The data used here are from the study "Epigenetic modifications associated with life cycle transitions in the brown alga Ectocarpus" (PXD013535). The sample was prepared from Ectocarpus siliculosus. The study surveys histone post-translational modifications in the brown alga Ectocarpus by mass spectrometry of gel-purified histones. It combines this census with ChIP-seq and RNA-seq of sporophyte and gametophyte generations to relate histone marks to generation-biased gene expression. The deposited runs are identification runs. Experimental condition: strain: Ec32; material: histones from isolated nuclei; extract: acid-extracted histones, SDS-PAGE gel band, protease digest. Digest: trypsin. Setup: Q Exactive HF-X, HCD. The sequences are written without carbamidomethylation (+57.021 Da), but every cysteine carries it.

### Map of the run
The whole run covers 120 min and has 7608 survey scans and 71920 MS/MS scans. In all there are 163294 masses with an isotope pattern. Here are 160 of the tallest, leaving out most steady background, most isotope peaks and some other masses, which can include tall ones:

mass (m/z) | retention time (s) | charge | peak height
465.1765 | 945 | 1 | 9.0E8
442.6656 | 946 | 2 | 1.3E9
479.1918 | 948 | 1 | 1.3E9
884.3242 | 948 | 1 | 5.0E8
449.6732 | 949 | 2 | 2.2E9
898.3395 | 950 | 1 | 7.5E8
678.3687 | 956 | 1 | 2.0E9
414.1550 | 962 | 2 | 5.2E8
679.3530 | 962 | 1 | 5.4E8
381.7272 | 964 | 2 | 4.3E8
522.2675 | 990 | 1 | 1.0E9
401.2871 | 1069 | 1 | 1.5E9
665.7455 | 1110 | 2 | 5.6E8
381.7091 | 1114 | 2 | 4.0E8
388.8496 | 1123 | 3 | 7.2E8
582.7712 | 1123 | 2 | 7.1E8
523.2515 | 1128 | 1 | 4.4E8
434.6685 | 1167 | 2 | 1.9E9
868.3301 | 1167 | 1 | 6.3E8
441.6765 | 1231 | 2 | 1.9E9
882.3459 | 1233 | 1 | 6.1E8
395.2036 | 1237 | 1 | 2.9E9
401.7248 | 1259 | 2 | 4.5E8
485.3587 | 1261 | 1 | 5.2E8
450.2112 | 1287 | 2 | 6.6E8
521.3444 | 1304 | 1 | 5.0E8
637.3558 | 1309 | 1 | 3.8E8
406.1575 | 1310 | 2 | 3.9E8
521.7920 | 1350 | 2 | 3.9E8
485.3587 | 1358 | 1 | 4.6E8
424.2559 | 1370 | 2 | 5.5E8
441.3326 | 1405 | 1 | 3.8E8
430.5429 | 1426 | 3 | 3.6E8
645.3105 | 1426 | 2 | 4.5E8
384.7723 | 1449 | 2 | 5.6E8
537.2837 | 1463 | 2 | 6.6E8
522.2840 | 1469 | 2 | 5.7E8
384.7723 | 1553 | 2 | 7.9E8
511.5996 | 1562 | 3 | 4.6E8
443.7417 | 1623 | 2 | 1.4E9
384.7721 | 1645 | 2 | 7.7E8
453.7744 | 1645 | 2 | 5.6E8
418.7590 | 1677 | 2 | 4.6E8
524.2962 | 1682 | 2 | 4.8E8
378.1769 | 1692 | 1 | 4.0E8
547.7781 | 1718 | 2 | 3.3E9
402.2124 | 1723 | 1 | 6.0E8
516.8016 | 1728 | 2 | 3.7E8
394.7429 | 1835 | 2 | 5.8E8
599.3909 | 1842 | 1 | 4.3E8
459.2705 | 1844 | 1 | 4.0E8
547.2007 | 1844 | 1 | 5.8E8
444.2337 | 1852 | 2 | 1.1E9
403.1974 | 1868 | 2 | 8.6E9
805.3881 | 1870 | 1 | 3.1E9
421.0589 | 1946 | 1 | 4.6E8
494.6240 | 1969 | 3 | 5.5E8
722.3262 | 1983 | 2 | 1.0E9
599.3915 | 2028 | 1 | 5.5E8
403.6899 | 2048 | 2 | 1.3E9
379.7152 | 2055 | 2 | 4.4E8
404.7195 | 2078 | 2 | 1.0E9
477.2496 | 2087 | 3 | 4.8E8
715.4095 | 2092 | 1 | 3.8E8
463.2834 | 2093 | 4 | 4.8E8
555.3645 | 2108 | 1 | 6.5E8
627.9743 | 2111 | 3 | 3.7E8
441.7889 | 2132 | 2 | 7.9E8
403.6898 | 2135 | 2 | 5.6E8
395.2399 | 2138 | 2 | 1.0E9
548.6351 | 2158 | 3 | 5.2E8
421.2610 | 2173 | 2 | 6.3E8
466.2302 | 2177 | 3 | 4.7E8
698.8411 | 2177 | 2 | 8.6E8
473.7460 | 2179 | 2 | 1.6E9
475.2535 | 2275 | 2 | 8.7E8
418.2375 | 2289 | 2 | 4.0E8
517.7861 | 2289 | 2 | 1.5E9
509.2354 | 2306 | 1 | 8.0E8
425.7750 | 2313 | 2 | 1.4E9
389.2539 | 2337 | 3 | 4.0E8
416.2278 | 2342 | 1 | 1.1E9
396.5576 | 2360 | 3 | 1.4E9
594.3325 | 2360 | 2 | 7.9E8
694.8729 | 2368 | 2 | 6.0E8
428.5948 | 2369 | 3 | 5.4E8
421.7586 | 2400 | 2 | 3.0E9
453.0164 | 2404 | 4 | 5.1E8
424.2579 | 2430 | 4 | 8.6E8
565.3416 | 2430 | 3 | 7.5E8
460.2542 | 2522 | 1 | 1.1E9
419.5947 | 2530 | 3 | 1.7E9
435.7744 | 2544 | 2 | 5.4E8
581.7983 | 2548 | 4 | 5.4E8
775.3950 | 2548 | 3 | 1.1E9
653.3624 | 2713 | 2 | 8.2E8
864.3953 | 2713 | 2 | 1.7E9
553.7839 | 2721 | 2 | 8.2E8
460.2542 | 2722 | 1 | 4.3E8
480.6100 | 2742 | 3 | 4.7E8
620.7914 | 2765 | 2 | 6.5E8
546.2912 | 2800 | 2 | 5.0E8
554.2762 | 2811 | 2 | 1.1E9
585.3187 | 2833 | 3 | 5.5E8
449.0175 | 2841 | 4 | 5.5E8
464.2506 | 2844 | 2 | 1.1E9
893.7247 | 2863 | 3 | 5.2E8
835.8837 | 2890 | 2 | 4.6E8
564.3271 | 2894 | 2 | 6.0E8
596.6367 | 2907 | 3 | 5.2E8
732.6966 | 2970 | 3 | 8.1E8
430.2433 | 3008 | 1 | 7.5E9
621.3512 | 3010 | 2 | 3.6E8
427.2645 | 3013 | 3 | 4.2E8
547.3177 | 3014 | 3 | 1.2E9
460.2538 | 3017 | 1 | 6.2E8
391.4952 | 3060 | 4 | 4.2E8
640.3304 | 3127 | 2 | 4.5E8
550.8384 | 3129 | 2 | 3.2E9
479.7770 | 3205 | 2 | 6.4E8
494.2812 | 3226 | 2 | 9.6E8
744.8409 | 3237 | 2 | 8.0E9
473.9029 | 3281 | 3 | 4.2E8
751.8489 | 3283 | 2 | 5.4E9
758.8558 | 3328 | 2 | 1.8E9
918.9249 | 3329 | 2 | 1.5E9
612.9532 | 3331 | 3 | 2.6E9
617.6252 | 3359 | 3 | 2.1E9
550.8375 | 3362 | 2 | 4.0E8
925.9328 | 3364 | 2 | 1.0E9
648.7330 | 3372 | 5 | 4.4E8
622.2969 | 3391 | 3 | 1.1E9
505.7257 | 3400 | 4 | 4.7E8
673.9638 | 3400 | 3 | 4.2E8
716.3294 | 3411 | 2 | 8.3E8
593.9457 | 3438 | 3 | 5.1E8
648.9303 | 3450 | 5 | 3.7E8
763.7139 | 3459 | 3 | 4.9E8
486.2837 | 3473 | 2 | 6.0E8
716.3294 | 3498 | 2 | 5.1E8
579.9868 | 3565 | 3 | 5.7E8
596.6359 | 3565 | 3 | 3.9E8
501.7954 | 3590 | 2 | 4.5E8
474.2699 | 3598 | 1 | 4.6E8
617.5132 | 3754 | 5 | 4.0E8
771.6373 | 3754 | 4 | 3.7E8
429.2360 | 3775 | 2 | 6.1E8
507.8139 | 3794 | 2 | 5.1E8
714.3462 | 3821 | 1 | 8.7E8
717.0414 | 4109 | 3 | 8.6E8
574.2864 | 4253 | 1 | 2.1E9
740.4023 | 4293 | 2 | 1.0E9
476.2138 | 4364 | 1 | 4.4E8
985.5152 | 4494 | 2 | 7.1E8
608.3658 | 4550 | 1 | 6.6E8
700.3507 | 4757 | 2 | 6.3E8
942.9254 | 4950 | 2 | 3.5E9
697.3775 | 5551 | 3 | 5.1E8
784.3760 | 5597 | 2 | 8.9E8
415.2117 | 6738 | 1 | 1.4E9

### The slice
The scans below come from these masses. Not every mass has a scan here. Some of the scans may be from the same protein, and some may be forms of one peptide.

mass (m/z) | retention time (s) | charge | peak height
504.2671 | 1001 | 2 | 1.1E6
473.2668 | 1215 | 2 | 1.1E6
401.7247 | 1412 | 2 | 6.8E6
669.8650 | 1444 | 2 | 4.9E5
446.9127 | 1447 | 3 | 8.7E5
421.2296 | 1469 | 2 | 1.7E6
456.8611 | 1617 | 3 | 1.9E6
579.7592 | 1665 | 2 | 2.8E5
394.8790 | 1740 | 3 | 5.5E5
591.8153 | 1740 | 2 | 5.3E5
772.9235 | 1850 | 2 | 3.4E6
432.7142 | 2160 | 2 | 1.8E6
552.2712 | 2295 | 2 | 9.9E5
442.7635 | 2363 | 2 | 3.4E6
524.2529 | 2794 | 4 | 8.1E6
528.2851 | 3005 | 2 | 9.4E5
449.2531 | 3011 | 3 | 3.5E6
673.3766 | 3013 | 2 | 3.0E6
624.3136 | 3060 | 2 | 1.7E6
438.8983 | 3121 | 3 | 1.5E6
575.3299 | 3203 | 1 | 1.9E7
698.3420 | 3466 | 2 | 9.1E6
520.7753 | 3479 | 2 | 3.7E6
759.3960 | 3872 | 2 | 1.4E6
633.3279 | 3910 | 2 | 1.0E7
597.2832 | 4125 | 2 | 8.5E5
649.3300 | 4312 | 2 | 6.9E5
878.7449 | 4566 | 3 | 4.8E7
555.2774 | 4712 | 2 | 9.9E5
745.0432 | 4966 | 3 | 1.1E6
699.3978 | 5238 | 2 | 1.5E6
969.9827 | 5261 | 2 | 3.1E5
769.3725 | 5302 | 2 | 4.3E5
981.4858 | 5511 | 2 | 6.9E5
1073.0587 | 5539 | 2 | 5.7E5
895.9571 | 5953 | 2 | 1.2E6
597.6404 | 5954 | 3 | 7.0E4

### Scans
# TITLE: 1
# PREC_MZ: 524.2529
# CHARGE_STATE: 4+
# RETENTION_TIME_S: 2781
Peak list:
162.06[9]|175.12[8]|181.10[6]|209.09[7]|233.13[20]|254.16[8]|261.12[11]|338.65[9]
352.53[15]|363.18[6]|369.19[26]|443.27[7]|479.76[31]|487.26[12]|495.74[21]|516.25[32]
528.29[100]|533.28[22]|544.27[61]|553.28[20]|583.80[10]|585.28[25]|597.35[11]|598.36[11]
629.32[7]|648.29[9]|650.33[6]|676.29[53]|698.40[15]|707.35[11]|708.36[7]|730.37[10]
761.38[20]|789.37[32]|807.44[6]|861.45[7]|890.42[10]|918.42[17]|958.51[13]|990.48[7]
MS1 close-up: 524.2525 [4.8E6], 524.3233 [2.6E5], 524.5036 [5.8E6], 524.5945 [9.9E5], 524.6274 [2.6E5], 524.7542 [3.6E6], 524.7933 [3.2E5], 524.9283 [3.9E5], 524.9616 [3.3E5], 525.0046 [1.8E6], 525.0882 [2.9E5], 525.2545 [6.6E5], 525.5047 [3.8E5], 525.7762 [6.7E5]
Labelled peaks: nothing assigned
Ranking: no peptide assigned

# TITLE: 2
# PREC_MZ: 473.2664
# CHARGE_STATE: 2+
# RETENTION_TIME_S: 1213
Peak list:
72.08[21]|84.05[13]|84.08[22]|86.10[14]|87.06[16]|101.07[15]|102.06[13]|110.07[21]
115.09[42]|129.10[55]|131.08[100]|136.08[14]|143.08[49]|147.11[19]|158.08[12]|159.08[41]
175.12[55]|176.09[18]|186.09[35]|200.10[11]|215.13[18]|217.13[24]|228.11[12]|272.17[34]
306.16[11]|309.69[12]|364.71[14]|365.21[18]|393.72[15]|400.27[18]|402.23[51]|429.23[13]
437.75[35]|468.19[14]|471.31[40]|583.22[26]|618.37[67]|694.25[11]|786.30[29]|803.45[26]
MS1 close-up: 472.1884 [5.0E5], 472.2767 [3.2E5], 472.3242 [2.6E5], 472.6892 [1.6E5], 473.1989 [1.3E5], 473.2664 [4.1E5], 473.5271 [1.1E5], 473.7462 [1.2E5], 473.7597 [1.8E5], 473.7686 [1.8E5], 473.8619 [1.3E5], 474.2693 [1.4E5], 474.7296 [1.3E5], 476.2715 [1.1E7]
Labelled peaks: 84.05 is immonium Q-NH3, 84.08 is immonium K-NH3, 101.07 is immonium Q, 115.09 is a2, 143.08 is b2, 175.12 is y1, 186.09 is int GQ, 200.10 is b3, 272.17 is y2, 309.69 is y5++, 365.21 is y6-NH3++, 393.72 is y7-NH3++, 400.27 is y3, 402.23 is y7++, 429.23 is y8-NH3++, 437.75 is y8++, 471.31 is y4, 618.37 is y5, 803.45 is y7
Ranking: {"AAGQFAKPR": "99%"}
Source protein: Phospho-2-dehydro-3-deoxyheptonate aldolase (Esi_0145_0051, D8LFA5)

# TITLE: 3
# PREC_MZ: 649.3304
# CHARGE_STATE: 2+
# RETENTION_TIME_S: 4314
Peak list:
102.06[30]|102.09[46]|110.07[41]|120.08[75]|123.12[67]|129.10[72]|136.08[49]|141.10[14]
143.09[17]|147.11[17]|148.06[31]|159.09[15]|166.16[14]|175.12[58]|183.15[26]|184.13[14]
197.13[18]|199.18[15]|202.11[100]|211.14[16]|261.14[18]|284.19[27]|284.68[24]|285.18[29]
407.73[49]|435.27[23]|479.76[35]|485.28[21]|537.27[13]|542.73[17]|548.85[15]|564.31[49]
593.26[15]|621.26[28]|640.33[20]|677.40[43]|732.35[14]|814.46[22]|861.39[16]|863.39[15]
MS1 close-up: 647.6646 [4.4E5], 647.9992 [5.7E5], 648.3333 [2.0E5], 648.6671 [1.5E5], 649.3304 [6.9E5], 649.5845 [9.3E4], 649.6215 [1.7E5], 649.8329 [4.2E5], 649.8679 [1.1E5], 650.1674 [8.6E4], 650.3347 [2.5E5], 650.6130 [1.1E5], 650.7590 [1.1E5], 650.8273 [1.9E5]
Labelled peaks: 102.06 is immonium E, 110.07 is immonium H, 120.08 is immonium F, 175.12 is y1, 197.13 is a2, 407.73 is y6++, 435.27 is y3, 479.76 is y8++, 537.27 is y9++, 564.31 is y4, 593.26 is a6, 621.26 is b6, 640.33 is precursor-H2O++, 677.40 is y5, 814.46 is y6, 863.39 is b8
Ranking: {"[Gln->pyro-Glu]-QLDGSHIEFLR": "99%"}
Source protein: Phospho-2-dehydro-3-deoxyheptonate aldolase (Esi_0145_0051, D8LFA5)

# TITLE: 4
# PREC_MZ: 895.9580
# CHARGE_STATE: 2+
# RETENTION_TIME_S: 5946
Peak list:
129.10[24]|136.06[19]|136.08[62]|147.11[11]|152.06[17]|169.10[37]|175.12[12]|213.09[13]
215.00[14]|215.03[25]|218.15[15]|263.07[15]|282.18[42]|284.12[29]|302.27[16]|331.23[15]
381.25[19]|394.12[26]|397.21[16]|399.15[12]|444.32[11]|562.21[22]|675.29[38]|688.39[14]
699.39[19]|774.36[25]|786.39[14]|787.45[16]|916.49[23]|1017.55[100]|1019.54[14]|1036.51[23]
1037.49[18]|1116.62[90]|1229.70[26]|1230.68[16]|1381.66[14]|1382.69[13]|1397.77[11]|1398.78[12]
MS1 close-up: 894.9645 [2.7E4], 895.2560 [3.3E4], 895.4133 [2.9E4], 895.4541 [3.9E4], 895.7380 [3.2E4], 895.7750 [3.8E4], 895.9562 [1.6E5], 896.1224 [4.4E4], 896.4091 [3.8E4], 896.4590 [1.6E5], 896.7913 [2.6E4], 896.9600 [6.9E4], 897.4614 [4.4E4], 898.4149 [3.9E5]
Labelled peaks: 129.10 is y1-H2O, 136.08 is immonium Y, 147.11 is y1, 169.10 is int PA, 213.09 is int DP, 218.15 is y2, 282.18 is int PAL, 284.12 is int DPA, 331.23 is y3, 381.25 is int PALV, 394.12 is b3, 397.21 is int DPAL, 399.15 is int DDPA, 444.32 is y4, 562.21 is b5, 675.29 is b6, 688.39 is y6, 699.39 is y13++, 774.36 is b7, 787.45 is y7, 916.49 is y8, 1017.55 is y9, 1116.62 is y10, 1229.70 is y11, 1397.77 is y13, 1398.78 is y13 iso1
Ranking: {"YDDPALVTEVEDILAK": "99%"}
Source protein: Phospho-2-dehydro-3-deoxyheptonate aldolase (Esi_0145_0051, D8LFA5)

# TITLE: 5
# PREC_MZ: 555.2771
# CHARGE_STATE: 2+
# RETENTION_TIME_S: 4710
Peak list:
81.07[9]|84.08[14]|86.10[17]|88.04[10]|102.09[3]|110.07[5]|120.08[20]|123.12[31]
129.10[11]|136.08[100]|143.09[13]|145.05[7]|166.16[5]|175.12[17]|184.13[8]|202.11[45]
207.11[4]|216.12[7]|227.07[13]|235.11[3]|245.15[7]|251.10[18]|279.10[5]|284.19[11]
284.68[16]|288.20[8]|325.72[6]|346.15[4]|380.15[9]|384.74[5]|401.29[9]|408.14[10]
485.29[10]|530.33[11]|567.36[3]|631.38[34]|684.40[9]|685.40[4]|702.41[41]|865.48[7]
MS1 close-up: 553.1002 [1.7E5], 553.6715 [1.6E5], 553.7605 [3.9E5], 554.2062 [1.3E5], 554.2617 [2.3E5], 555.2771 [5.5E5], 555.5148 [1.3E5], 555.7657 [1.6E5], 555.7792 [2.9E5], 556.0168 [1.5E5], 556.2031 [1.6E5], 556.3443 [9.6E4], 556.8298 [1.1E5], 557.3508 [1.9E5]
Labelled peaks: 86.10 is immonium L/I, 88.04 is immonium D, 136.08 is immonium Y, 175.12 is y1, 207.11 is int YA-CO, 227.07 is b2-H2O, 235.11 is int YA, 251.10 is int DY-CO, 279.10 is int DY, 288.20 is y2, 380.15 is a3, 401.29 is y3, 408.14 is b3, 530.33 is y4, 631.38 is y5, 684.40 is y6-H2O, 702.41 is y6, 865.48 is y7
Ranking: {"[Acetyl]-SDYATELLR": "99%"}
Source protein: E2 ubiquitin-conjugating enzyme (Esi_0111_0059, D8LCV8)

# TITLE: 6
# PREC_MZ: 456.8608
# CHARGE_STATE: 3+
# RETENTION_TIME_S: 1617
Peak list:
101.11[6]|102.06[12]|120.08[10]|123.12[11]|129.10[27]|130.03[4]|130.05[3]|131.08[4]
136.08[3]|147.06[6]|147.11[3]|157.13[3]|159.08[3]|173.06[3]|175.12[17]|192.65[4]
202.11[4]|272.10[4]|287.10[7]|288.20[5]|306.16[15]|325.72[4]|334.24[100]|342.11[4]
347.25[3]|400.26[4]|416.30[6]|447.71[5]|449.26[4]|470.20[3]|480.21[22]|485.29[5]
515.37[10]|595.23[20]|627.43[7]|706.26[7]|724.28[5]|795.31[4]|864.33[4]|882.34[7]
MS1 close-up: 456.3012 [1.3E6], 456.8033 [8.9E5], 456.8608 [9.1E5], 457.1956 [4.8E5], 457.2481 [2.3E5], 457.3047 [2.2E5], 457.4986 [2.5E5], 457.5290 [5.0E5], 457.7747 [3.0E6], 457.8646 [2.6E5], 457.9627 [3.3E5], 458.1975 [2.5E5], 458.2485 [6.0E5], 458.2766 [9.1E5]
Labelled peaks: nothing assigned
Ranking: not identified

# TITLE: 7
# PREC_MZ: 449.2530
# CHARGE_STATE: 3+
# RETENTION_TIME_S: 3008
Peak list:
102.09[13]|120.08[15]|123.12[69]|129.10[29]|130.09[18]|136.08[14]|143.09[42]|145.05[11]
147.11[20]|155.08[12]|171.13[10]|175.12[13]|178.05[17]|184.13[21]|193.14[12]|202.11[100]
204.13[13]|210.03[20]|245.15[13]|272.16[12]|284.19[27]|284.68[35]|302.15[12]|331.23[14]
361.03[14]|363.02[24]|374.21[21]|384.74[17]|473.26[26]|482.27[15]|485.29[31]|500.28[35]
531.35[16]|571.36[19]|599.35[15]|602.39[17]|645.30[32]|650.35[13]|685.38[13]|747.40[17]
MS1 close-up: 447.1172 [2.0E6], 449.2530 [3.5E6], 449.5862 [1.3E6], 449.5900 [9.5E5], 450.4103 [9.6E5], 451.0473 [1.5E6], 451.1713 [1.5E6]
Labelled peaks: 129.10 is y1-H2O, 130.09 is y1-NH3, 147.11 is y1, 331.23 is y3, 531.35 is y5, 602.39 is y6, 645.30 is b6
Ranking: {"KGWGTDVATVALK": "90%"}
Source protein: Adenosine kinase (Esi_0003_0176, D7FW16)

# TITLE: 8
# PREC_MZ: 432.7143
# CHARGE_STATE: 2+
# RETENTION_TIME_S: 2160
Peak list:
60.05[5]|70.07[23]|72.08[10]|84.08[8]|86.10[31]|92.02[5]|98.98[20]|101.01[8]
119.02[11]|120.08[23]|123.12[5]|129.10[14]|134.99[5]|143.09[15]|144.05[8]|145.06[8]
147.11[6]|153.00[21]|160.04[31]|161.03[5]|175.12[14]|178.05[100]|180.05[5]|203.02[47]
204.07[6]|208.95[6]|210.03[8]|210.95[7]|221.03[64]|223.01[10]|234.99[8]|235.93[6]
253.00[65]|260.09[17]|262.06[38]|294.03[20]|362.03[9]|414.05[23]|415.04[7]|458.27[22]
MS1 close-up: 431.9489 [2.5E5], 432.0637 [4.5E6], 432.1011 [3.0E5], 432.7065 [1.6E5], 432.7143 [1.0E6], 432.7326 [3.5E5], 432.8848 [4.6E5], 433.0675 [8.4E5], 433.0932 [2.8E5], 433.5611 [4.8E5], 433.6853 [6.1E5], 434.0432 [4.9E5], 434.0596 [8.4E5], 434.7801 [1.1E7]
Labelled peaks: 60.05 is a1, 70.07 is immonium P, 72.08 is immonium V, 120.08 is immonium F, 145.06 is b2, 175.12 is y1, 260.09 is b3, 458.27 is y4
Ranking: {"SGDFPSVR": "98%"}
Source protein: Uncharacterized protein (Esi_0237_0023, D7FSP0)

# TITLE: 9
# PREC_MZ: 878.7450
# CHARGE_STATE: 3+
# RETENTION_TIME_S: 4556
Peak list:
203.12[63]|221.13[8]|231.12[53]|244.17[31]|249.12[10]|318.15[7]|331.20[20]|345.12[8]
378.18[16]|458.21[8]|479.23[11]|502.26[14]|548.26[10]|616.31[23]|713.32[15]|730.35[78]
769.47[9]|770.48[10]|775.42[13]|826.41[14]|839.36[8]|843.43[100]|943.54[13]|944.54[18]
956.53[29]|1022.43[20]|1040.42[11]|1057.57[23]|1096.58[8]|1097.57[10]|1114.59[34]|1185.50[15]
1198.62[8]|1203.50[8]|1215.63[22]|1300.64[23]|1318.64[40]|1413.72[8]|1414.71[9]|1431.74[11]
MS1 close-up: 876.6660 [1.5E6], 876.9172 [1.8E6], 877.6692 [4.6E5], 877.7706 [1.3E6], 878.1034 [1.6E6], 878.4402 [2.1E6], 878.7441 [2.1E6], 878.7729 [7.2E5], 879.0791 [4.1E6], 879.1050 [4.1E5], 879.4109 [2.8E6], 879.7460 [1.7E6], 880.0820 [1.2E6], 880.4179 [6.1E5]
Labelled peaks: nothing assigned
Ranking: unidentified

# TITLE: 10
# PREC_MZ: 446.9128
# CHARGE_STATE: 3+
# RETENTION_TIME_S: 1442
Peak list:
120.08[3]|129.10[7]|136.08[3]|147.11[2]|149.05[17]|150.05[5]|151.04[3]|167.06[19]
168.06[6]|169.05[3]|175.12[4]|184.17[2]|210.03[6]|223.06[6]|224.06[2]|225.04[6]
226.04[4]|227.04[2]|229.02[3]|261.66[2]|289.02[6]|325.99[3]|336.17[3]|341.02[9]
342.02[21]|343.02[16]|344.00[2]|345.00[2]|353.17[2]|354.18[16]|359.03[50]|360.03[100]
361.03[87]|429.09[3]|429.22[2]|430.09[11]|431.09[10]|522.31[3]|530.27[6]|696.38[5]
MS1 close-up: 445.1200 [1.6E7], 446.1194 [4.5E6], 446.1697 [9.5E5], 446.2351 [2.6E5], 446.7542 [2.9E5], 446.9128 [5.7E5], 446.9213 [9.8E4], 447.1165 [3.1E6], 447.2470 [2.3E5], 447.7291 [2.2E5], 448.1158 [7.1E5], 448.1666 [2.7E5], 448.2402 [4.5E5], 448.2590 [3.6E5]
Labelled peaks: 175.12 is y1, 261.66 is y4++, 429.22 is b4, 522.31 is y4, 530.27 is b5, 696.38 is y6
Ranking: {"RTGNTLSSPLHR": "90%"}
Source protein: RRM domain-containing protein (Esi_0012_0180, D8LDM1)

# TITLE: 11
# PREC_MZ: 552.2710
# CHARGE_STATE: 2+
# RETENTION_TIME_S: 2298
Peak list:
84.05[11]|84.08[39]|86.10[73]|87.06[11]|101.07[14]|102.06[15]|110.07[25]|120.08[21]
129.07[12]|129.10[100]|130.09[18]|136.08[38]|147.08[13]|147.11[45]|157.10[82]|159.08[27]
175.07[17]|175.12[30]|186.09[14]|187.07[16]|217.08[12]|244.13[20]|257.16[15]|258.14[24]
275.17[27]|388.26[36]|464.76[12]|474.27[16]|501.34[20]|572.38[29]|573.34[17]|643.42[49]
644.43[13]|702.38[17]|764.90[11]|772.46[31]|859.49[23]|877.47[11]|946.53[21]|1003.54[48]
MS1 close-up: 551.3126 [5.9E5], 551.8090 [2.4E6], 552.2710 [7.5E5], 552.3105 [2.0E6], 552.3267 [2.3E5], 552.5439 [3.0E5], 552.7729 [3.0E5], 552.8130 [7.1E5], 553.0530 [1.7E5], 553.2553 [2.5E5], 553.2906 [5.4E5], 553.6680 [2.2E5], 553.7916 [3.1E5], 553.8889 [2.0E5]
Labelled peaks: 84.05 is immonium E-H2O, 86.10 is immonium L/I, 87.06 is immonium N, 102.06 is immonium E, 159.08 is a2, 175.12 is y1, 187.07 is b2, 474.27 is y4, 573.34 is y5, 702.38 is y6
Ranking: {"DANTEVELGR": "99%"}
Source protein: Uncharacterized protein (Esi_0237_0023, D7FSP0)
Another precursor seems to contribute: VGSSEAALLQK (2+, m/z 551.81): 147.11 is y1, 157.10 is b2, 244.13 is b3, 275.17 is y2, 388.26 is y3, 501.34 is y4, 572.38 is y5, 643.42 is y6, 772.46 is y7, 859.49 is y8, 946.53 is y9, 1003.54 is y10

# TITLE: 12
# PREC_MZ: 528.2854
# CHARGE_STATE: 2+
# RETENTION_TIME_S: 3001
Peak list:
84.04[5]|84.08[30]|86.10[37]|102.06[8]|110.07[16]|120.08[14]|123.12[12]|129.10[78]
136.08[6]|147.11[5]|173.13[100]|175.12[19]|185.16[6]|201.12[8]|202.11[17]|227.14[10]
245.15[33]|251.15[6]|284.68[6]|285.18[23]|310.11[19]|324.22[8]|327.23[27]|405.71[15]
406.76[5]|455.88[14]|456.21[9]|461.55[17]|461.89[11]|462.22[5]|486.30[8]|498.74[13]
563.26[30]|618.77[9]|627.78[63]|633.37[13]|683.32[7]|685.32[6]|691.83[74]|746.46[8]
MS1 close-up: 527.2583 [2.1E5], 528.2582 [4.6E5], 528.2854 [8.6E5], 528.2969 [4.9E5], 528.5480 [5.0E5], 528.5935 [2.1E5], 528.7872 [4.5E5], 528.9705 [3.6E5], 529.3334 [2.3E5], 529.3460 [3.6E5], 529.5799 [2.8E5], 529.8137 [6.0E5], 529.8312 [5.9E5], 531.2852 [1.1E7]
Labelled peaks: 86.10 is immonium L/I, 110.07 is immonium H, 120.08 is immonium F, 175.12 is y1, 310.11 is b3, 486.30 is y4, 633.37 is y5, 746.46 is y6
Ranking: {"DGHIFPTLR": "75%"}
Source protein: PUA domain-containing protein (Esi_0129_0003, D8LE03), if the peptide is right

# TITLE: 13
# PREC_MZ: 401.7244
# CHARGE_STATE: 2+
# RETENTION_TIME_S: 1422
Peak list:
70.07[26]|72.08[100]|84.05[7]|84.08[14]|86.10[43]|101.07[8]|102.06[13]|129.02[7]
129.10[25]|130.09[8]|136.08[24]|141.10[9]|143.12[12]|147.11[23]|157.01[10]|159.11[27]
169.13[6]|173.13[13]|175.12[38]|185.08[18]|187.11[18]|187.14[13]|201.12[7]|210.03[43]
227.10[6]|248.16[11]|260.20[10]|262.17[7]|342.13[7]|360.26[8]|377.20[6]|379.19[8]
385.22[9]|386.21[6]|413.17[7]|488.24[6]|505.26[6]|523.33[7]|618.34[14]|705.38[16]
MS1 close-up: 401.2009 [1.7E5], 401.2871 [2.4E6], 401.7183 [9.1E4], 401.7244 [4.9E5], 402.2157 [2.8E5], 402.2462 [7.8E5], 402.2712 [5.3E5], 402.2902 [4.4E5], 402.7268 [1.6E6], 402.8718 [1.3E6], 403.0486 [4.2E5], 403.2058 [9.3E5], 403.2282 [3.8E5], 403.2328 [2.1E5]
Labelled peaks: nothing assigned
Ranking: unknown

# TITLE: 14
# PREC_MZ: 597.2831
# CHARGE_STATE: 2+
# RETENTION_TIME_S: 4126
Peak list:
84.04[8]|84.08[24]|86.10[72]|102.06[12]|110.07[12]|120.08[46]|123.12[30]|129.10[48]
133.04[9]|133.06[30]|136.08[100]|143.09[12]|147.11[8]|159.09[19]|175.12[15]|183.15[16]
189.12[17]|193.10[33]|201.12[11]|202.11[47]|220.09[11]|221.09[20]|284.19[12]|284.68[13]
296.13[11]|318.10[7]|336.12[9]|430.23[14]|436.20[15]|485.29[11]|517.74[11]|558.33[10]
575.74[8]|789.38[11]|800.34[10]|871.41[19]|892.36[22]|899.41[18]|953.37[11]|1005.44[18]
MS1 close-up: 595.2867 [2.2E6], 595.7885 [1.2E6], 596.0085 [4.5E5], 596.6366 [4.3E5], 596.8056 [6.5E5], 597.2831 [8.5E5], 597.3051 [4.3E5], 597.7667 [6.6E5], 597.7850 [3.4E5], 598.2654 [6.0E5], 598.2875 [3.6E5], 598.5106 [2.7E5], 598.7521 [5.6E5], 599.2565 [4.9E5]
Labelled peaks: 86.10 is immonium L/I, 110.07 is immonium H, 120.08 is immonium F, 189.12 is y2, 892.36 is b8, 1005.44 is b9
Ranking: {"GNDSHSFFLVA": "35%"}
Source protein: Uncharacterized protein (Esi_0144_0054, D7FKI6), if the peptide is right

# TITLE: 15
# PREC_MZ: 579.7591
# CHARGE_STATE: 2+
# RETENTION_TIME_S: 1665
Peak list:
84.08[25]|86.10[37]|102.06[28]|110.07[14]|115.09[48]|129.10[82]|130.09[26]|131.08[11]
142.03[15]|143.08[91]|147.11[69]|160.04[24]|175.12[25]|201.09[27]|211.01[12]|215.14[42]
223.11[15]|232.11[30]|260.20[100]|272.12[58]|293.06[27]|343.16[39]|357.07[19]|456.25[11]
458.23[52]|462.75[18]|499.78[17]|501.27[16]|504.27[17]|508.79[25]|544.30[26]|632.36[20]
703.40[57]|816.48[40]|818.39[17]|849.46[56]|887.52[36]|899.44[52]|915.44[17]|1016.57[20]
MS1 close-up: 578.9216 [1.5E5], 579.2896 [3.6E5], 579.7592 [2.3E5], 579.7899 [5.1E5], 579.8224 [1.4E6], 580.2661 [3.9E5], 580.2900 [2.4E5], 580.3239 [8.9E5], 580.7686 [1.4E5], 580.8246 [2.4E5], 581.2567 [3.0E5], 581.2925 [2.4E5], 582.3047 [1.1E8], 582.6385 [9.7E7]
Labelled peaks: 110.07 is immonium H, 175.12 is y1, 232.11 is a2
Ranking: {"CVDAGHWASR": "60%"}
Source protein: Adenosine kinase (Esi_0003_0176, D7FW16), if the peptide is right
Another precursor seems to contribute: AAEALAKEDLK (2+, m/z 579.82): 143.08 is b2, 147.11 is y1, 260.20 is y2, 272.12 is b3, 343.16 is b4, 456.25 is b5, 504.27 is y4, 632.36 is y5, 703.40 is y6, 816.48 is y7, 887.52 is y8, 1016.57 is y9

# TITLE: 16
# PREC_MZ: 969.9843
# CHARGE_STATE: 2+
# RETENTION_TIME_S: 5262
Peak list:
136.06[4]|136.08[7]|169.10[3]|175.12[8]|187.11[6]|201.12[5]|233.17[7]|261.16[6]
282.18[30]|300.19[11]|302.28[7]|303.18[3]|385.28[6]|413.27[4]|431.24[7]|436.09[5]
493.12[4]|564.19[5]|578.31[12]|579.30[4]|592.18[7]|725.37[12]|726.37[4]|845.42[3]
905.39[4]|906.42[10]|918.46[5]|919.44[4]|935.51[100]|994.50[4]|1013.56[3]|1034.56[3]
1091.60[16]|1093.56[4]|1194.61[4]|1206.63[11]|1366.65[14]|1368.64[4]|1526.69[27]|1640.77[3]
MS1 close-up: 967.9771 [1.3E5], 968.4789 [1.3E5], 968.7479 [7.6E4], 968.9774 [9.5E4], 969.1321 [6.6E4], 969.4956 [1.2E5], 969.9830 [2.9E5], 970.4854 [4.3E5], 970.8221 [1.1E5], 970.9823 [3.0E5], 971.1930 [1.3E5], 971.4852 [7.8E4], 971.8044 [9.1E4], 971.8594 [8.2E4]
Labelled peaks: 169.10 is b2-H2O, 175.12 is y1, 187.11 is b2, 201.12 is int SL, 233.17 is int LF-CO, 261.16 is int LF, 282.18 is b3-H2O, 300.19 is b3, 303.18 is y2, 385.28 is a4, 413.27 is b4, 431.24 is y3, 436.09 is int CCD, 493.12 is int CCDG, 578.31 is y4, 725.37 is y5, 905.39 is b8, 935.51 is y7, 1091.60 is y9, 1206.63 is y10, 1366.65 is y11, 1526.69 is y12
Ranking: {"VSLICCDGVPLFFQQR": "99%"}
Source protein: PUA domain-containing protein (Esi_0129_0003, D8LE03)

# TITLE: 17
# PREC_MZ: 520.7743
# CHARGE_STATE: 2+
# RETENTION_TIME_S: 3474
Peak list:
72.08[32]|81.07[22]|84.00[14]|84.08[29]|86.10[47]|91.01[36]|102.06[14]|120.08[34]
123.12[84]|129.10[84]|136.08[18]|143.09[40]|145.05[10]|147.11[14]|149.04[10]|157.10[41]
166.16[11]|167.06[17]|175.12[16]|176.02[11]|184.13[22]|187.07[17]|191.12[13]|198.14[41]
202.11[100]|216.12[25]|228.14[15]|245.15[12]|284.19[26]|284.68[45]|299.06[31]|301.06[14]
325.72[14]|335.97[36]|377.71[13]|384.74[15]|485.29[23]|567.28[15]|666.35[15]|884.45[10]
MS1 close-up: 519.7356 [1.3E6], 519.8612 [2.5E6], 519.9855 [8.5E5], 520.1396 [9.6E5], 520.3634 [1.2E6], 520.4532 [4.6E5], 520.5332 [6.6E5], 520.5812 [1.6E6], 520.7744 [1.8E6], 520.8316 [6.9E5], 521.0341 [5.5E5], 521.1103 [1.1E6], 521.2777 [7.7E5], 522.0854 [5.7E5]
Labelled peaks: 72.08 is immonium V, 84.08 is immonium K-NH3, 102.06 is immonium E, 120.08 is immonium F, 129.10 is a2, 147.11 is y1, 157.10 is b2, 228.14 is b3, 567.28 is y5, 666.35 is y6, 884.45 is y8
Ranking: {"GVAFVSFGEK": "99%"}
Source protein: RRM domain-containing protein (Esi_0012_0180, D8LDM1)

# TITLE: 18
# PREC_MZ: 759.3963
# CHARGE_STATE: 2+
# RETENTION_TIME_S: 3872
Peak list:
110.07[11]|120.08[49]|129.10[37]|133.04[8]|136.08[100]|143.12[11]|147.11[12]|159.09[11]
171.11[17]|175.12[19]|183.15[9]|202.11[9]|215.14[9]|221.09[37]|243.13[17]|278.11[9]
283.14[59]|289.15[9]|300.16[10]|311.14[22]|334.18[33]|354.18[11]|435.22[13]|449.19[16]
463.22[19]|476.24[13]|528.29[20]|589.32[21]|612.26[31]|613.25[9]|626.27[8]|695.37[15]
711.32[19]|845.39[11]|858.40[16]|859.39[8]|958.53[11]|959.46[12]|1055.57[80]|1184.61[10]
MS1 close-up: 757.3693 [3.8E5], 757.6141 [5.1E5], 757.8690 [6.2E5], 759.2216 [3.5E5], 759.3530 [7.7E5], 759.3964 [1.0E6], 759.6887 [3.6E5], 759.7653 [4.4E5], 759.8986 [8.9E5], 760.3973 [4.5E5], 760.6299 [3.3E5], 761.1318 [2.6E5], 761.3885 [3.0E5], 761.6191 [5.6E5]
Labelled peaks: 129.10 is y1-H2O, 136.08 is immonium Y, 143.12 is int GL-CO, 147.11 is y1, 171.11 is int GL, 215.14 is int LE-CO, 221.09 is b2, 243.13 is int LE, 300.16 is int GLE, 334.18 is b3, 354.18 is int PANA, 435.22 is a4, 463.22 is b4, 476.24 is y4, 528.29 is y10++, 589.32 is y5, 958.53 is y9, 1055.57 is y10, 1184.61 is y11
Ranking: {"YGLEPANAILAEEK": "99%"}
Source protein: Adenosine kinase (Esi_0003_0176, D7FW16)

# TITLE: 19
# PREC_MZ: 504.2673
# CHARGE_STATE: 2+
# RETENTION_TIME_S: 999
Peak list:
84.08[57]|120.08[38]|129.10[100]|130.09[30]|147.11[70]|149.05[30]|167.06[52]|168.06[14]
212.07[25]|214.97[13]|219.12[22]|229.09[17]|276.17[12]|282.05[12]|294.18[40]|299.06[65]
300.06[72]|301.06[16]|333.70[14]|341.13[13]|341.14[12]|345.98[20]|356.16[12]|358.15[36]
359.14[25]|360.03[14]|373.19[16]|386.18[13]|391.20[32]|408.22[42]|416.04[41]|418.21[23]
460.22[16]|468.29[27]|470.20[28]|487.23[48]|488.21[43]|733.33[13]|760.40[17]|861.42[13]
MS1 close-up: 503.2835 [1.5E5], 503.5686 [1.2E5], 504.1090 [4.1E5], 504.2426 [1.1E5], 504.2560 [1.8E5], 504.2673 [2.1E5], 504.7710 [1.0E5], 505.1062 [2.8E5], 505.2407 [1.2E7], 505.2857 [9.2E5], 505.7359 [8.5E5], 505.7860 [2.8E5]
Labelled peaks: 84.08 is immonium K-NH3, 120.08 is immonium F, 129.10 is y1-H2O, 130.09 is y1-NH3, 147.11 is y1, 212.07 is b2-H2O, 386.18 is b3, 733.33 is b6, 861.42 is b7
Ranking: {"NDREAFKK": "40%", "TLRDNNFK": "5%"}
More than one sequence is compatible with the scan.
Source protein: E2 ubiquitin-conjugating enzyme (Esi_0111_0059, D8LCV8), if the peptide is right

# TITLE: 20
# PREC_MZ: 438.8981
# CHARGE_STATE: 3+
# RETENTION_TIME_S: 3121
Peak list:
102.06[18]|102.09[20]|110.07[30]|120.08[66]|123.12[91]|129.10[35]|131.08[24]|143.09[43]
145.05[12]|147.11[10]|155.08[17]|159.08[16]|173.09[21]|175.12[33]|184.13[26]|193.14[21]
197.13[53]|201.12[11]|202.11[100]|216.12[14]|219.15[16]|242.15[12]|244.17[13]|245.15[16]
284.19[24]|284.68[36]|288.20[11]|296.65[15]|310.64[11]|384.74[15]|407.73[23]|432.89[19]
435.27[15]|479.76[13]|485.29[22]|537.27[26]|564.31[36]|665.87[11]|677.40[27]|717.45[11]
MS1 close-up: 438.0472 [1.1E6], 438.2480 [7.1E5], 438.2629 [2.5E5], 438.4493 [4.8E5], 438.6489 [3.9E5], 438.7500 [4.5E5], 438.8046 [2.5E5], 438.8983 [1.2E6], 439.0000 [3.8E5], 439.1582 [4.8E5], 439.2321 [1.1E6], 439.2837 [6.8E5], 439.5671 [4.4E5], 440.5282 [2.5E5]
Relative to scan 3, the neutral mass is about 17.03 Da heavier. Recurring here: scan 3's y1, y3, y4, y5, y6++, y8++ and y9++.
Labelled peaks: 102.06 is immonium E, 110.07 is immonium H, 120.08 is immonium F, 175.12 is y1, 242.15 is b2, 288.20 is y2, 310.64 is b6-H2O++, 407.73 is y6++, 432.89 is precursor-H2O+++, 435.27 is y3, 479.76 is y8++, 537.27 is y9++, 564.31 is y4, 677.40 is y5
Ranking: {"QLDGSHIEFLR": "99%"}
Source protein: Phospho-2-dehydro-3-deoxyheptonate aldolase (Esi_0145_0051, D8LFA5)

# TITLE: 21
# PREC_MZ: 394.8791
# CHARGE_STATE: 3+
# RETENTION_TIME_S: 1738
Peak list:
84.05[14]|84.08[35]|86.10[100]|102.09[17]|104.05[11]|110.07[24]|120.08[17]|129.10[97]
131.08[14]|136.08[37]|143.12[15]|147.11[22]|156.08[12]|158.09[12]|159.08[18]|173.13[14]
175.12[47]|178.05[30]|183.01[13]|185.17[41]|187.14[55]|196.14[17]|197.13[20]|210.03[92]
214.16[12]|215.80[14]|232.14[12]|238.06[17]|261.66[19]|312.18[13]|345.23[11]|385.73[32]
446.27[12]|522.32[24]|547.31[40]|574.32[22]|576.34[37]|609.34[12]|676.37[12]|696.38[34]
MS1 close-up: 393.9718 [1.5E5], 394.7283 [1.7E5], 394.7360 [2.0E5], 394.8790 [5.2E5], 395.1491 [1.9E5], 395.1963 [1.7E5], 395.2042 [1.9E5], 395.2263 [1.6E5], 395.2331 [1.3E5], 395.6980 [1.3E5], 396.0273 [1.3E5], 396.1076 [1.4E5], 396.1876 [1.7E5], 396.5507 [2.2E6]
Relative to scan 10, this peptide measures about 156.10 Da lighter. Shared peaks include scan 10's y1, y4, y4++ and y6.
Labelled peaks: 86.10 is immonium L/I, 110.07 is immonium H, 131.08 is a2, 158.09 is y1-NH3, 159.08 is b2, 175.12 is y1, 261.66 is y4++, 312.18 is y2, 522.32 is y4, 609.34 is y5, 696.38 is y6
Ranking: {"TGNTLSSPLHR": "99%"}
Source protein: RRM domain-containing protein (Esi_0012_0180, D8LDM1)

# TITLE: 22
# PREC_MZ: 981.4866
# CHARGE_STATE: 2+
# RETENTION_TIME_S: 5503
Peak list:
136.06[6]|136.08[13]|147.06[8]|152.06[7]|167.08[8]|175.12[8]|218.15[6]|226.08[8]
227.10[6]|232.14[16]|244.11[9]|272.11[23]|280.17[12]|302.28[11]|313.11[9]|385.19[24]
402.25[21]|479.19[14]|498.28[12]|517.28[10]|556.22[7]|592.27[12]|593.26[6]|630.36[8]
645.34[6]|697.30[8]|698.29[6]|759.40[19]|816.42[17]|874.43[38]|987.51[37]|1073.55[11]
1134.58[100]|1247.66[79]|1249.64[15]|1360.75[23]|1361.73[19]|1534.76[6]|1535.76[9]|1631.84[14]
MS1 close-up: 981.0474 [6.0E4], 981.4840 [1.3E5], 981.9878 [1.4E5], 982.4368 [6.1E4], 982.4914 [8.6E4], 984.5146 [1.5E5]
Labelled peaks: nothing assigned
Ranking: unassigned

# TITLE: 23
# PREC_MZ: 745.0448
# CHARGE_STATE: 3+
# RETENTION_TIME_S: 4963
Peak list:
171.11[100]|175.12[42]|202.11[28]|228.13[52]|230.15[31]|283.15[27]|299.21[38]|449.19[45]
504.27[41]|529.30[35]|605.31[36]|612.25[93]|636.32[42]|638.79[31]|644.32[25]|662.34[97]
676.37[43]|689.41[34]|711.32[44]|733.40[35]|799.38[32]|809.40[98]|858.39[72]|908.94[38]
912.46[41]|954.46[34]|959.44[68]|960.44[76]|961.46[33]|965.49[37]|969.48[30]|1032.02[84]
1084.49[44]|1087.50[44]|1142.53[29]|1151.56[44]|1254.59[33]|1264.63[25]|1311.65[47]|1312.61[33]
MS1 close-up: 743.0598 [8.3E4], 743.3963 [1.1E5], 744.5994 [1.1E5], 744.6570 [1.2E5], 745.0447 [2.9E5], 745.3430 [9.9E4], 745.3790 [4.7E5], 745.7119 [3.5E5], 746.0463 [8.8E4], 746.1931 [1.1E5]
Labelled peaks: 171.11 is b2, 228.13 is b3, 504.27 is y4, 605.31 is y5, 644.32 is y6-H2O, 662.34 is y6, 809.40 is y7, 969.48 is b9, 1032.02 is y19++, 1151.56 is y11, 1254.59 is b12, 1264.63 is y12, 1311.65 is b13
Ranking: {"GIGVDNLHYLGDGLFGTKELD": "99%"}
Source protein: PUA domain-containing protein (Esi_0129_0003, D8LE03)

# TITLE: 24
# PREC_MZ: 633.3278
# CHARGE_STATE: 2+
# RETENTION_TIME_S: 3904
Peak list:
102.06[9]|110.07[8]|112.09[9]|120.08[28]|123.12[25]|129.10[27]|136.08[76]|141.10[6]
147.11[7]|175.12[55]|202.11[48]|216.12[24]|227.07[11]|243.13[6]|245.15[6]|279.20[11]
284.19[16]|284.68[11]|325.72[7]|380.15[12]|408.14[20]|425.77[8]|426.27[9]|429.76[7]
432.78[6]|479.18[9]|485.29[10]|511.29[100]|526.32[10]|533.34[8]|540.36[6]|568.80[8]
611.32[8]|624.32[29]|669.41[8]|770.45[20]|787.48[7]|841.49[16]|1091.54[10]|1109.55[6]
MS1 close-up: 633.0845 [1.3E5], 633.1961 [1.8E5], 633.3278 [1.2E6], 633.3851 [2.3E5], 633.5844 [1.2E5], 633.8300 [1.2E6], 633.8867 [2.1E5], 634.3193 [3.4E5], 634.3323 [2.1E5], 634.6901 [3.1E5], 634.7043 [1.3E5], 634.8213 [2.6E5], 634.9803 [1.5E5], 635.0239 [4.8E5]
Against scan 5, the neutral mass is about 156.10 Da heavier. Recurring here: scan 5's b3 and y1. Shifted by that mass: scan 5's y5 to 787.48 (y6 here).
Labelled peaks: 102.06 is a1, 112.09 is immonium R-NH3, 136.08 is immonium Y, 175.12 is y1, 227.07 is b2-H2O, 243.13 is int EL, 380.15 is a3, 408.14 is b3, 429.76 is y7++, 479.18 is b4, 511.29 is y8++, 540.36 is y4-NH3, 568.80 is y9++, 624.32 is precursor-H2O++, 669.41 is y5-NH3, 770.45 is y6-NH3, 787.48 is y6, 841.49 is y7-NH3, 1091.54 is b9
Ranking: {"[Acetyl]-SDYATELLRR": "99%"}
Source protein: E2 ubiquitin-conjugating enzyme (Esi_0111_0059, D8LCV8)

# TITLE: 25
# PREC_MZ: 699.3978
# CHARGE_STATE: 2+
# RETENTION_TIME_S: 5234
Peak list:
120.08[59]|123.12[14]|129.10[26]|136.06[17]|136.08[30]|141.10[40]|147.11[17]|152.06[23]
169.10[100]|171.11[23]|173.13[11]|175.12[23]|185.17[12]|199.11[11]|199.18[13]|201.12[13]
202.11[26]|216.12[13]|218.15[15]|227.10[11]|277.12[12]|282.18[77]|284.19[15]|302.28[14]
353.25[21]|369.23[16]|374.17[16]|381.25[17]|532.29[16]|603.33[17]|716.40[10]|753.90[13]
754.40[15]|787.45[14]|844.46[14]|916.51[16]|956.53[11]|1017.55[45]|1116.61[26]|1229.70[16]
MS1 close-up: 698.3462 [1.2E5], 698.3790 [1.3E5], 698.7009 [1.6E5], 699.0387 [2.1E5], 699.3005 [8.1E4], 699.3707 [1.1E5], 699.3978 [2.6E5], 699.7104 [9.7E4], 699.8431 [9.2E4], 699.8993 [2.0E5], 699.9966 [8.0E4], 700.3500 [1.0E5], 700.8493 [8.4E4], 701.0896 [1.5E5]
Against scan 4, the neutral mass is about 393.12 Da lighter. Recurring here: scan 4's y1, y2, y7, y8, y9, y10 and y11. Moved by the same mass: that scan's b5 to 169.10 (b2 here), b6 to 282.18 (b3 here), b7 to 381.25 (b4 here).
Labelled peaks: 129.10 is y1-H2O, 141.10 is a2, 147.11 is y1, 169.10 is b2, 201.12 is y2-NH3, 218.15 is y2, 282.18 is b3, 353.25 is a4, 381.25 is b4, 787.45 is y7, 916.51 is y8, 1017.55 is y9, 1116.61 is y10, 1229.70 is y11
Ranking: {"PALVTEVEDILAK": "99%"}
Source protein: Phospho-2-dehydro-3-deoxyheptonate aldolase (Esi_0145_0051, D8LFA5)

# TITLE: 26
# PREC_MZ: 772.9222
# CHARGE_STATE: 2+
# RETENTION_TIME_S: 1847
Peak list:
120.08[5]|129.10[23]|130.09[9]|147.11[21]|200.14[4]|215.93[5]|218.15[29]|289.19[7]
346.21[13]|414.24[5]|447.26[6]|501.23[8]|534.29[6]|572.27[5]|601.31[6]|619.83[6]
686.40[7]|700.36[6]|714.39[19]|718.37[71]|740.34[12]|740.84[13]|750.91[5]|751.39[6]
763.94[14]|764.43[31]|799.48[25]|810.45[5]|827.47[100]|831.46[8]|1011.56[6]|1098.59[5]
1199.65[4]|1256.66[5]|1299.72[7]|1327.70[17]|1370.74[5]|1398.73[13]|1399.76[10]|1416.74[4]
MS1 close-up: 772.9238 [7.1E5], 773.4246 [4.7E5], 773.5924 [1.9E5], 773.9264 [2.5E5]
Labelled peaks: 129.10 is y1-H2O, 130.09 is y1-NH3, 147.11 is y1, 200.14 is b2, 218.15 is y2, 289.19 is y3, 619.83 is b11-H2O++, 686.40 is a7, 700.36 is y13-NH3++, 714.39 is b7, 831.46 is y7, 1256.66 is b11, 1327.70 is b12, 1370.74 is a13, 1398.73 is b13, 1416.74 is y13
Ranking: {"KAVVMNADR[Methyl]WAAAK": "85%"}
Source protein: Carotenoid isomerase-like protein (CRTISO-like2, D7FIR6)

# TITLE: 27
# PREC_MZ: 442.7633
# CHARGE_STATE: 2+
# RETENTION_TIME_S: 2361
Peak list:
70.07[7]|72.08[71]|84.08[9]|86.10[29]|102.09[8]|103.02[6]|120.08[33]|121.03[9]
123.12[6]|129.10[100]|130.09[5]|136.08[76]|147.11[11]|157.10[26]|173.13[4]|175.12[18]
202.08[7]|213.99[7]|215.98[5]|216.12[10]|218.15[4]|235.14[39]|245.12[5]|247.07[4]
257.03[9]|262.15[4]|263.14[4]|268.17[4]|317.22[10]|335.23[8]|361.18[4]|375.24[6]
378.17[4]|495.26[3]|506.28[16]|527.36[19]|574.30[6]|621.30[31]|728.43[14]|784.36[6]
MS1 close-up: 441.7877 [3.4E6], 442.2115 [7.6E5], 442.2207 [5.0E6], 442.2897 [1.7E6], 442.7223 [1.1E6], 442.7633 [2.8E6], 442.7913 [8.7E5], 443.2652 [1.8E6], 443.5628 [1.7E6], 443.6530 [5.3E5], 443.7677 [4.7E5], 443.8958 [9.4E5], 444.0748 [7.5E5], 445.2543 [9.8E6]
Labelled peaks: 70.07 is immonium P, 72.08 is immonium V, 84.08 is immonium K-NH3, 86.10 is immonium L/I, 129.10 is a2, 130.09 is y1-NH3, 147.11 is y1, 157.10 is b2, 202.08 is int SN, 268.17 is int PIG, 317.22 is y3, 527.36 is y5, 728.43 is y7
Ranking: {"GVSNPIGIK": "99%"}
Source protein: Phospho-2-dehydro-3-deoxyheptonate aldolase (Esi_0145_0051, D8LFA5)
Another precursor seems to contribute: VYDMISR (2+, m/z 442.22): 175.12 is y1, 262.15 is y2, 263.14 is b2, 375.24 is y3, 378.17 is b3, 506.28 is y4, 621.30 is y5, 784.36 is y6

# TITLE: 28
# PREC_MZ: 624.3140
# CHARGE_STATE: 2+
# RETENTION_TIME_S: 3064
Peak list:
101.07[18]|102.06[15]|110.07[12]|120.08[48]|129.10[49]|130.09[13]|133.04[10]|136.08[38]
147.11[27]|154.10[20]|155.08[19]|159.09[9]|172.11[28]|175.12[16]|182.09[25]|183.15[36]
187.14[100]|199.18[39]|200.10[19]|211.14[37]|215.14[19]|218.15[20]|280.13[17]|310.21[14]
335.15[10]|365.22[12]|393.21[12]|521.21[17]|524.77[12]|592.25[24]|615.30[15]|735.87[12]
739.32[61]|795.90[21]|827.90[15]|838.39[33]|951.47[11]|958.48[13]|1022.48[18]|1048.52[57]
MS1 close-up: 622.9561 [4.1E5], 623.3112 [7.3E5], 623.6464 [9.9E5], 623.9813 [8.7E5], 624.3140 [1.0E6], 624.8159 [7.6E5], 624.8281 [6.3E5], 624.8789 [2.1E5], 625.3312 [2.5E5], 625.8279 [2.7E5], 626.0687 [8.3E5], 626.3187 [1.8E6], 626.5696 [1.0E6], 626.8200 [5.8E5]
Labelled peaks: 101.07 is a1, 102.06 is immonium E, 120.08 is immonium F, 133.04 is immonium C(cam), 172.11 is a2, 175.12 is y1, 182.09 is b2-H2O, 183.15 is int PL-CO, 200.10 is b2, 211.14 is int PL, 280.13 is b3-NH3, 310.21 is int PLV, 335.15 is y2, 393.21 is b4-NH3, 521.21 is y4, 524.77 is y9++, 592.25 is y5, 615.30 is precursor-H2O++, 739.32 is y6, 838.39 is y7, 951.47 is y8, 1048.52 is y9
Ranking: {"QAPLVFAGECR": "99%"}
Source protein: Phospho-2-dehydro-3-deoxyheptonate aldolase (Esi_0145_0051, D8LFA5)

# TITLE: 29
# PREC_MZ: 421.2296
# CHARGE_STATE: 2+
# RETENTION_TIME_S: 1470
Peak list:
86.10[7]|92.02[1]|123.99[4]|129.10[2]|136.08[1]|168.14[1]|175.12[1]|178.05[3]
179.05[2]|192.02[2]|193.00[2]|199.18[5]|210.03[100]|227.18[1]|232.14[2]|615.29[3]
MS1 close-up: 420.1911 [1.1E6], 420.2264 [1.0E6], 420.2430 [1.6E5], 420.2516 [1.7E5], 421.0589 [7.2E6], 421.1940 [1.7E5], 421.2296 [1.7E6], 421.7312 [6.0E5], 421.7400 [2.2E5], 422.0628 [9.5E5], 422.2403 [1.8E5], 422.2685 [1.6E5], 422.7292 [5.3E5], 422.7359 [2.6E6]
Labelled peaks: 86.10 is immonium L/I, 175.12 is y1, 199.18 is a2, 227.18 is b2, 232.14 is y2, 615.29 is y6
Ranking: {"IINGPDGR": "90%"}
Source protein: RRM domain-containing protein (Esi_0012_0180, D8LDM1)

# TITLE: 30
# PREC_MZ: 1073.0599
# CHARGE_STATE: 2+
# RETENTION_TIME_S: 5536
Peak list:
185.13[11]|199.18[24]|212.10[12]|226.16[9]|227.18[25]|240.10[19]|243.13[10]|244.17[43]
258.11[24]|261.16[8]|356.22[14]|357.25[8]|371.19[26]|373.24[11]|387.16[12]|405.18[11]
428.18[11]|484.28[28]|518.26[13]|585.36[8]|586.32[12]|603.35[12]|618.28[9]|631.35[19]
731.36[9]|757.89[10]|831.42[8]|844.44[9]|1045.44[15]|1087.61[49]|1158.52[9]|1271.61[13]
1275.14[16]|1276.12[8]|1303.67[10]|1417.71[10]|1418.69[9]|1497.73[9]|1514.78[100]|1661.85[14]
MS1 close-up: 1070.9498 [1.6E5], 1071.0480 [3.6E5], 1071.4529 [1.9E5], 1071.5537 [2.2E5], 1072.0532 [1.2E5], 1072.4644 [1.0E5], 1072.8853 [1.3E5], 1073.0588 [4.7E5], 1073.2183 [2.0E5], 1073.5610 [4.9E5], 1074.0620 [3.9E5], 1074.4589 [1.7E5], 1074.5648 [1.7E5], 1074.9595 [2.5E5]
Labelled peaks: 199.18 is a2, 212.10 is int PN, 226.16 is y2-H2O, 227.18 is b2, 240.10 is int EQ-H2O, 243.13 is int LE, 244.17 is y2, 258.11 is int EQ, 356.22 is b3, 357.25 is y3, 371.19 is int LEQ, 387.16 is int EQF-H2O, 405.18 is int EQF, 428.18 is int PNSE, 484.28 is b4, 518.26 is int LEQF, 585.36 is y5, 603.35 is a5, 618.28 is int PYLED, 631.35 is b5, 731.36 is int PYLEDI, 757.89 is y13++, 831.42 is y14++, 1087.61 is y9, 1303.67 is y11, 1417.71 is y12, 1497.73 is y13-NH3, 1514.78 is y13, 1661.85 is y14
Ranking: {"LLEQFPNSEPYLEDILPK": "99%"}
Source protein: PUA domain-containing protein (Esi_0129_0003, D8LE03)

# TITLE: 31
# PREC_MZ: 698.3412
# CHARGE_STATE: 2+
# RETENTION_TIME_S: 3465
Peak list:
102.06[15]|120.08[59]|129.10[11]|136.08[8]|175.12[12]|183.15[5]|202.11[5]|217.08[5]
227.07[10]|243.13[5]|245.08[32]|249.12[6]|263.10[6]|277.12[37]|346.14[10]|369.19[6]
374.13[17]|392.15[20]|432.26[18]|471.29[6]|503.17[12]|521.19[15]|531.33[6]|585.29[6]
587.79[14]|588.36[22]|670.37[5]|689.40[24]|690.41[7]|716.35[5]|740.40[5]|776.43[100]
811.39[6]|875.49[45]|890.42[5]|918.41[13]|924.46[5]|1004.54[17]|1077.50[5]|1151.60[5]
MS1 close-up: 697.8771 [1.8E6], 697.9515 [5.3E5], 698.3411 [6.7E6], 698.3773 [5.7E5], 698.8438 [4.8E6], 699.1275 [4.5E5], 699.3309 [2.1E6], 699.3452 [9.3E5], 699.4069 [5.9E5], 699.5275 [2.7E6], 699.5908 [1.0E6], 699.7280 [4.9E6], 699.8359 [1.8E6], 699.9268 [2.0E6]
Labelled peaks: 102.06 is a1, 120.08 is immonium F, 175.12 is y1, 217.08 is a2, 227.07 is b2-H2O, 245.08 is b2, 249.12 is int FE-CO, 263.10 is int DF, 277.12 is int FE, 374.13 is b3-H2O, 392.15 is b3, 432.26 is y4, 503.17 is b4-H2O, 521.19 is b4, 531.33 is y5, 689.40 is y7, 776.43 is y8, 875.49 is y9, 1004.54 is y10, 1151.60 is y11
Ranking: {"EDFEVSTGVGSIR": "99%"}
Source protein: Uncharacterized protein (Esi_0144_0054, D7FKI6)

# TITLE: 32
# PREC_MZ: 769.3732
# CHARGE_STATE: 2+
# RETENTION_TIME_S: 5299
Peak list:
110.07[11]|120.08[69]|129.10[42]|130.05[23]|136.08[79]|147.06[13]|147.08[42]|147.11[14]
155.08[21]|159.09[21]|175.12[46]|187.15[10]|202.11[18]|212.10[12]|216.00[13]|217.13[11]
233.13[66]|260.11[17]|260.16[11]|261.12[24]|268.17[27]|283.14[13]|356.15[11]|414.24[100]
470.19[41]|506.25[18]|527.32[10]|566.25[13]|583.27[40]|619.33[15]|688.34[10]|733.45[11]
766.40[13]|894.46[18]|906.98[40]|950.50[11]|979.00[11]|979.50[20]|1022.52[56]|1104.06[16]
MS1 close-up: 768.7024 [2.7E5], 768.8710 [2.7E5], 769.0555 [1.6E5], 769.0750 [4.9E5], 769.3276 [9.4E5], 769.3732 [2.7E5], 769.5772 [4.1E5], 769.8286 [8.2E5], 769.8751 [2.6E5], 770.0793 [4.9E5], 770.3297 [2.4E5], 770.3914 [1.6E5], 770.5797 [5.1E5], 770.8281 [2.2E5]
Labelled peaks: nothing assigned
Ranking: none found

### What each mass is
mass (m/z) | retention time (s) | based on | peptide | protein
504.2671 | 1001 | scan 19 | NDREAFKK (only a guess) | E2 ubiquitin-conjugating enzyme (D8LCV8), if the peptide is right
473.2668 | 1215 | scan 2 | AAGQFAKPR | Phospho-2-dehydro-3-deoxyheptonate aldolase (D8LFA5)
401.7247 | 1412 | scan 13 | unassigned | -
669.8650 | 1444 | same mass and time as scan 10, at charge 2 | RTGNTLSSPLHR | RRM domain-containing protein (D8LDM1)
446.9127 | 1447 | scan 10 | RTGNTLSSPLHR | RRM domain-containing protein (D8LDM1)
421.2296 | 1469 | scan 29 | IINGPDGR | RRM domain-containing protein (D8LDM1)
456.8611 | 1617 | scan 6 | unassigned | -
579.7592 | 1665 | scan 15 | CVDAGHWASR (uncertain) | Adenosine kinase (D7FW16), if the peptide is right
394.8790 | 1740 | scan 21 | TGNTLSSPLHR | RRM domain-containing protein (D8LDM1)
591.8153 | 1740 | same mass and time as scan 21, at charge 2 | TGNTLSSPLHR | RRM domain-containing protein (D8LDM1)
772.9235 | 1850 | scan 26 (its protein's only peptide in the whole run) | KAVVMNADR[Methyl]WAAAK | CRTISO-like2 (rests on one peptide)
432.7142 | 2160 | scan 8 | SGDFPSVR | Uncharacterized protein (D7FSP0)
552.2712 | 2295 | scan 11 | DANTEVELGR | Uncharacterized protein (D7FSP0)
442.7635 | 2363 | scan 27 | GVSNPIGIK | Phospho-2-dehydro-3-deoxyheptonate aldolase (D8LFA5)
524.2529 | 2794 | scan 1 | unassigned | -
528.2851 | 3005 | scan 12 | DGHIFPTLR (uncertain) | PUA domain-containing protein (D8LE03), if the peptide is right
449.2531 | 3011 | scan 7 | KGWGTDVATVALK | Adenosine kinase (D7FW16)
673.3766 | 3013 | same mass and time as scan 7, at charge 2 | KGWGTDVATVALK | Adenosine kinase (D7FW16)
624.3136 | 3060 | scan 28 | QAPLVFAGECR | Phospho-2-dehydro-3-deoxyheptonate aldolase (D8LFA5)
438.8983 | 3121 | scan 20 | QLDGSHIEFLR | Phospho-2-dehydro-3-deoxyheptonate aldolase (D8LFA5)
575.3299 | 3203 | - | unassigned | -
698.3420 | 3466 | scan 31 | EDFEVSTGVGSIR | Uncharacterized protein (D7FKI6)
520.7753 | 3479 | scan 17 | GVAFVSFGEK | RRM domain-containing protein (D8LDM1)
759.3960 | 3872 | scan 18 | YGLEPANAILAEEK | Adenosine kinase (D7FW16)
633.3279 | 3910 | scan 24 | [Acetyl]-SDYATELLRR | E2 ubiquitin-conjugating enzyme (D8LCV8)
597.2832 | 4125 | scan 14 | GNDSHSFFLVA (only a guess) | Uncharacterized protein (D7FKI6), if the peptide is right
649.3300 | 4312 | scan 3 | [Gln->pyro-Glu]-QLDGSHIEFLR | Phospho-2-dehydro-3-deoxyheptonate aldolase (D8LFA5)
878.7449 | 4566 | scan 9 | unassigned | -
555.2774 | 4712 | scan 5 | [Acetyl]-SDYATELLR | E2 ubiquitin-conjugating enzyme (D8LCV8)
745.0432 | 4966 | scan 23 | GIGVDNLHYLGDGLFGTKELD | PUA domain-containing protein (D8LE03)
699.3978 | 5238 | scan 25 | PALVTEVEDILAK | Phospho-2-dehydro-3-deoxyheptonate aldolase (D8LFA5)
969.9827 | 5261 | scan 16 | VSLICCDGVPLFFQQR | PUA domain-containing protein (D8LE03)
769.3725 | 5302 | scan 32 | unassigned | -
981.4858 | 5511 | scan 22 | unassigned | -
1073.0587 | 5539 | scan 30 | LLEQFPNSEPYLEDILPK | PUA domain-containing protein (D8LE03)
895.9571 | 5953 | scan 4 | YDDPALVTEVEDILAK | Phospho-2-dehydro-3-deoxyheptonate aldolase (D8LFA5)
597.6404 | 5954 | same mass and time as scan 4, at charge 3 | YDDPALVTEVEDILAK | Phospho-2-dehydro-3-deoxyheptonate aldolase (D8LFA5)

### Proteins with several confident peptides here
- Scans 2, 3, 4, 20, 25, 27 and 28: 6 peptides of Phospho-2-dehydro-3-deoxyheptonate aldolase (Esi_0145_0051, D8LFA5). These scans cover residues 87-113, 175-183 and 337-356 of its 523 residues.
- Scans 5 and 24: 2 peptides of E2 ubiquitin-conjugating enzyme (Esi_0111_0059, D8LCV8). These scans cover residues 2-11 of its 167 residues. Scan 19 may belong here too.
- Scans 7 and 18: 2 peptides of Adenosine kinase (Esi_0003_0176, D7FW16). These scans cover residues 31-44 and 232-244 of its 342 residues. Scan 15 may belong here too.
- Scans 8 and 11: 2 peptides of Uncharacterized protein (Esi_0237_0023, D7FSP0). These scans cover residues 257-266 and 295-302 of its 519 residues.
- Scans 10, 17, 21 and 29: 4 peptides of RRM domain-containing protein (Esi_0012_0180, D8LDM1). These scans cover residues 32-43, 85-92 and 95-104 of its 1023 residues.
- Scans 16, 23 and 30: 3 peptides of PUA domain-containing protein (Esi_0129_0003, D8LE03). These scans cover residues 28-45, 58-73 and 161-181 of its 181 residues. Scan 12 may belong here too.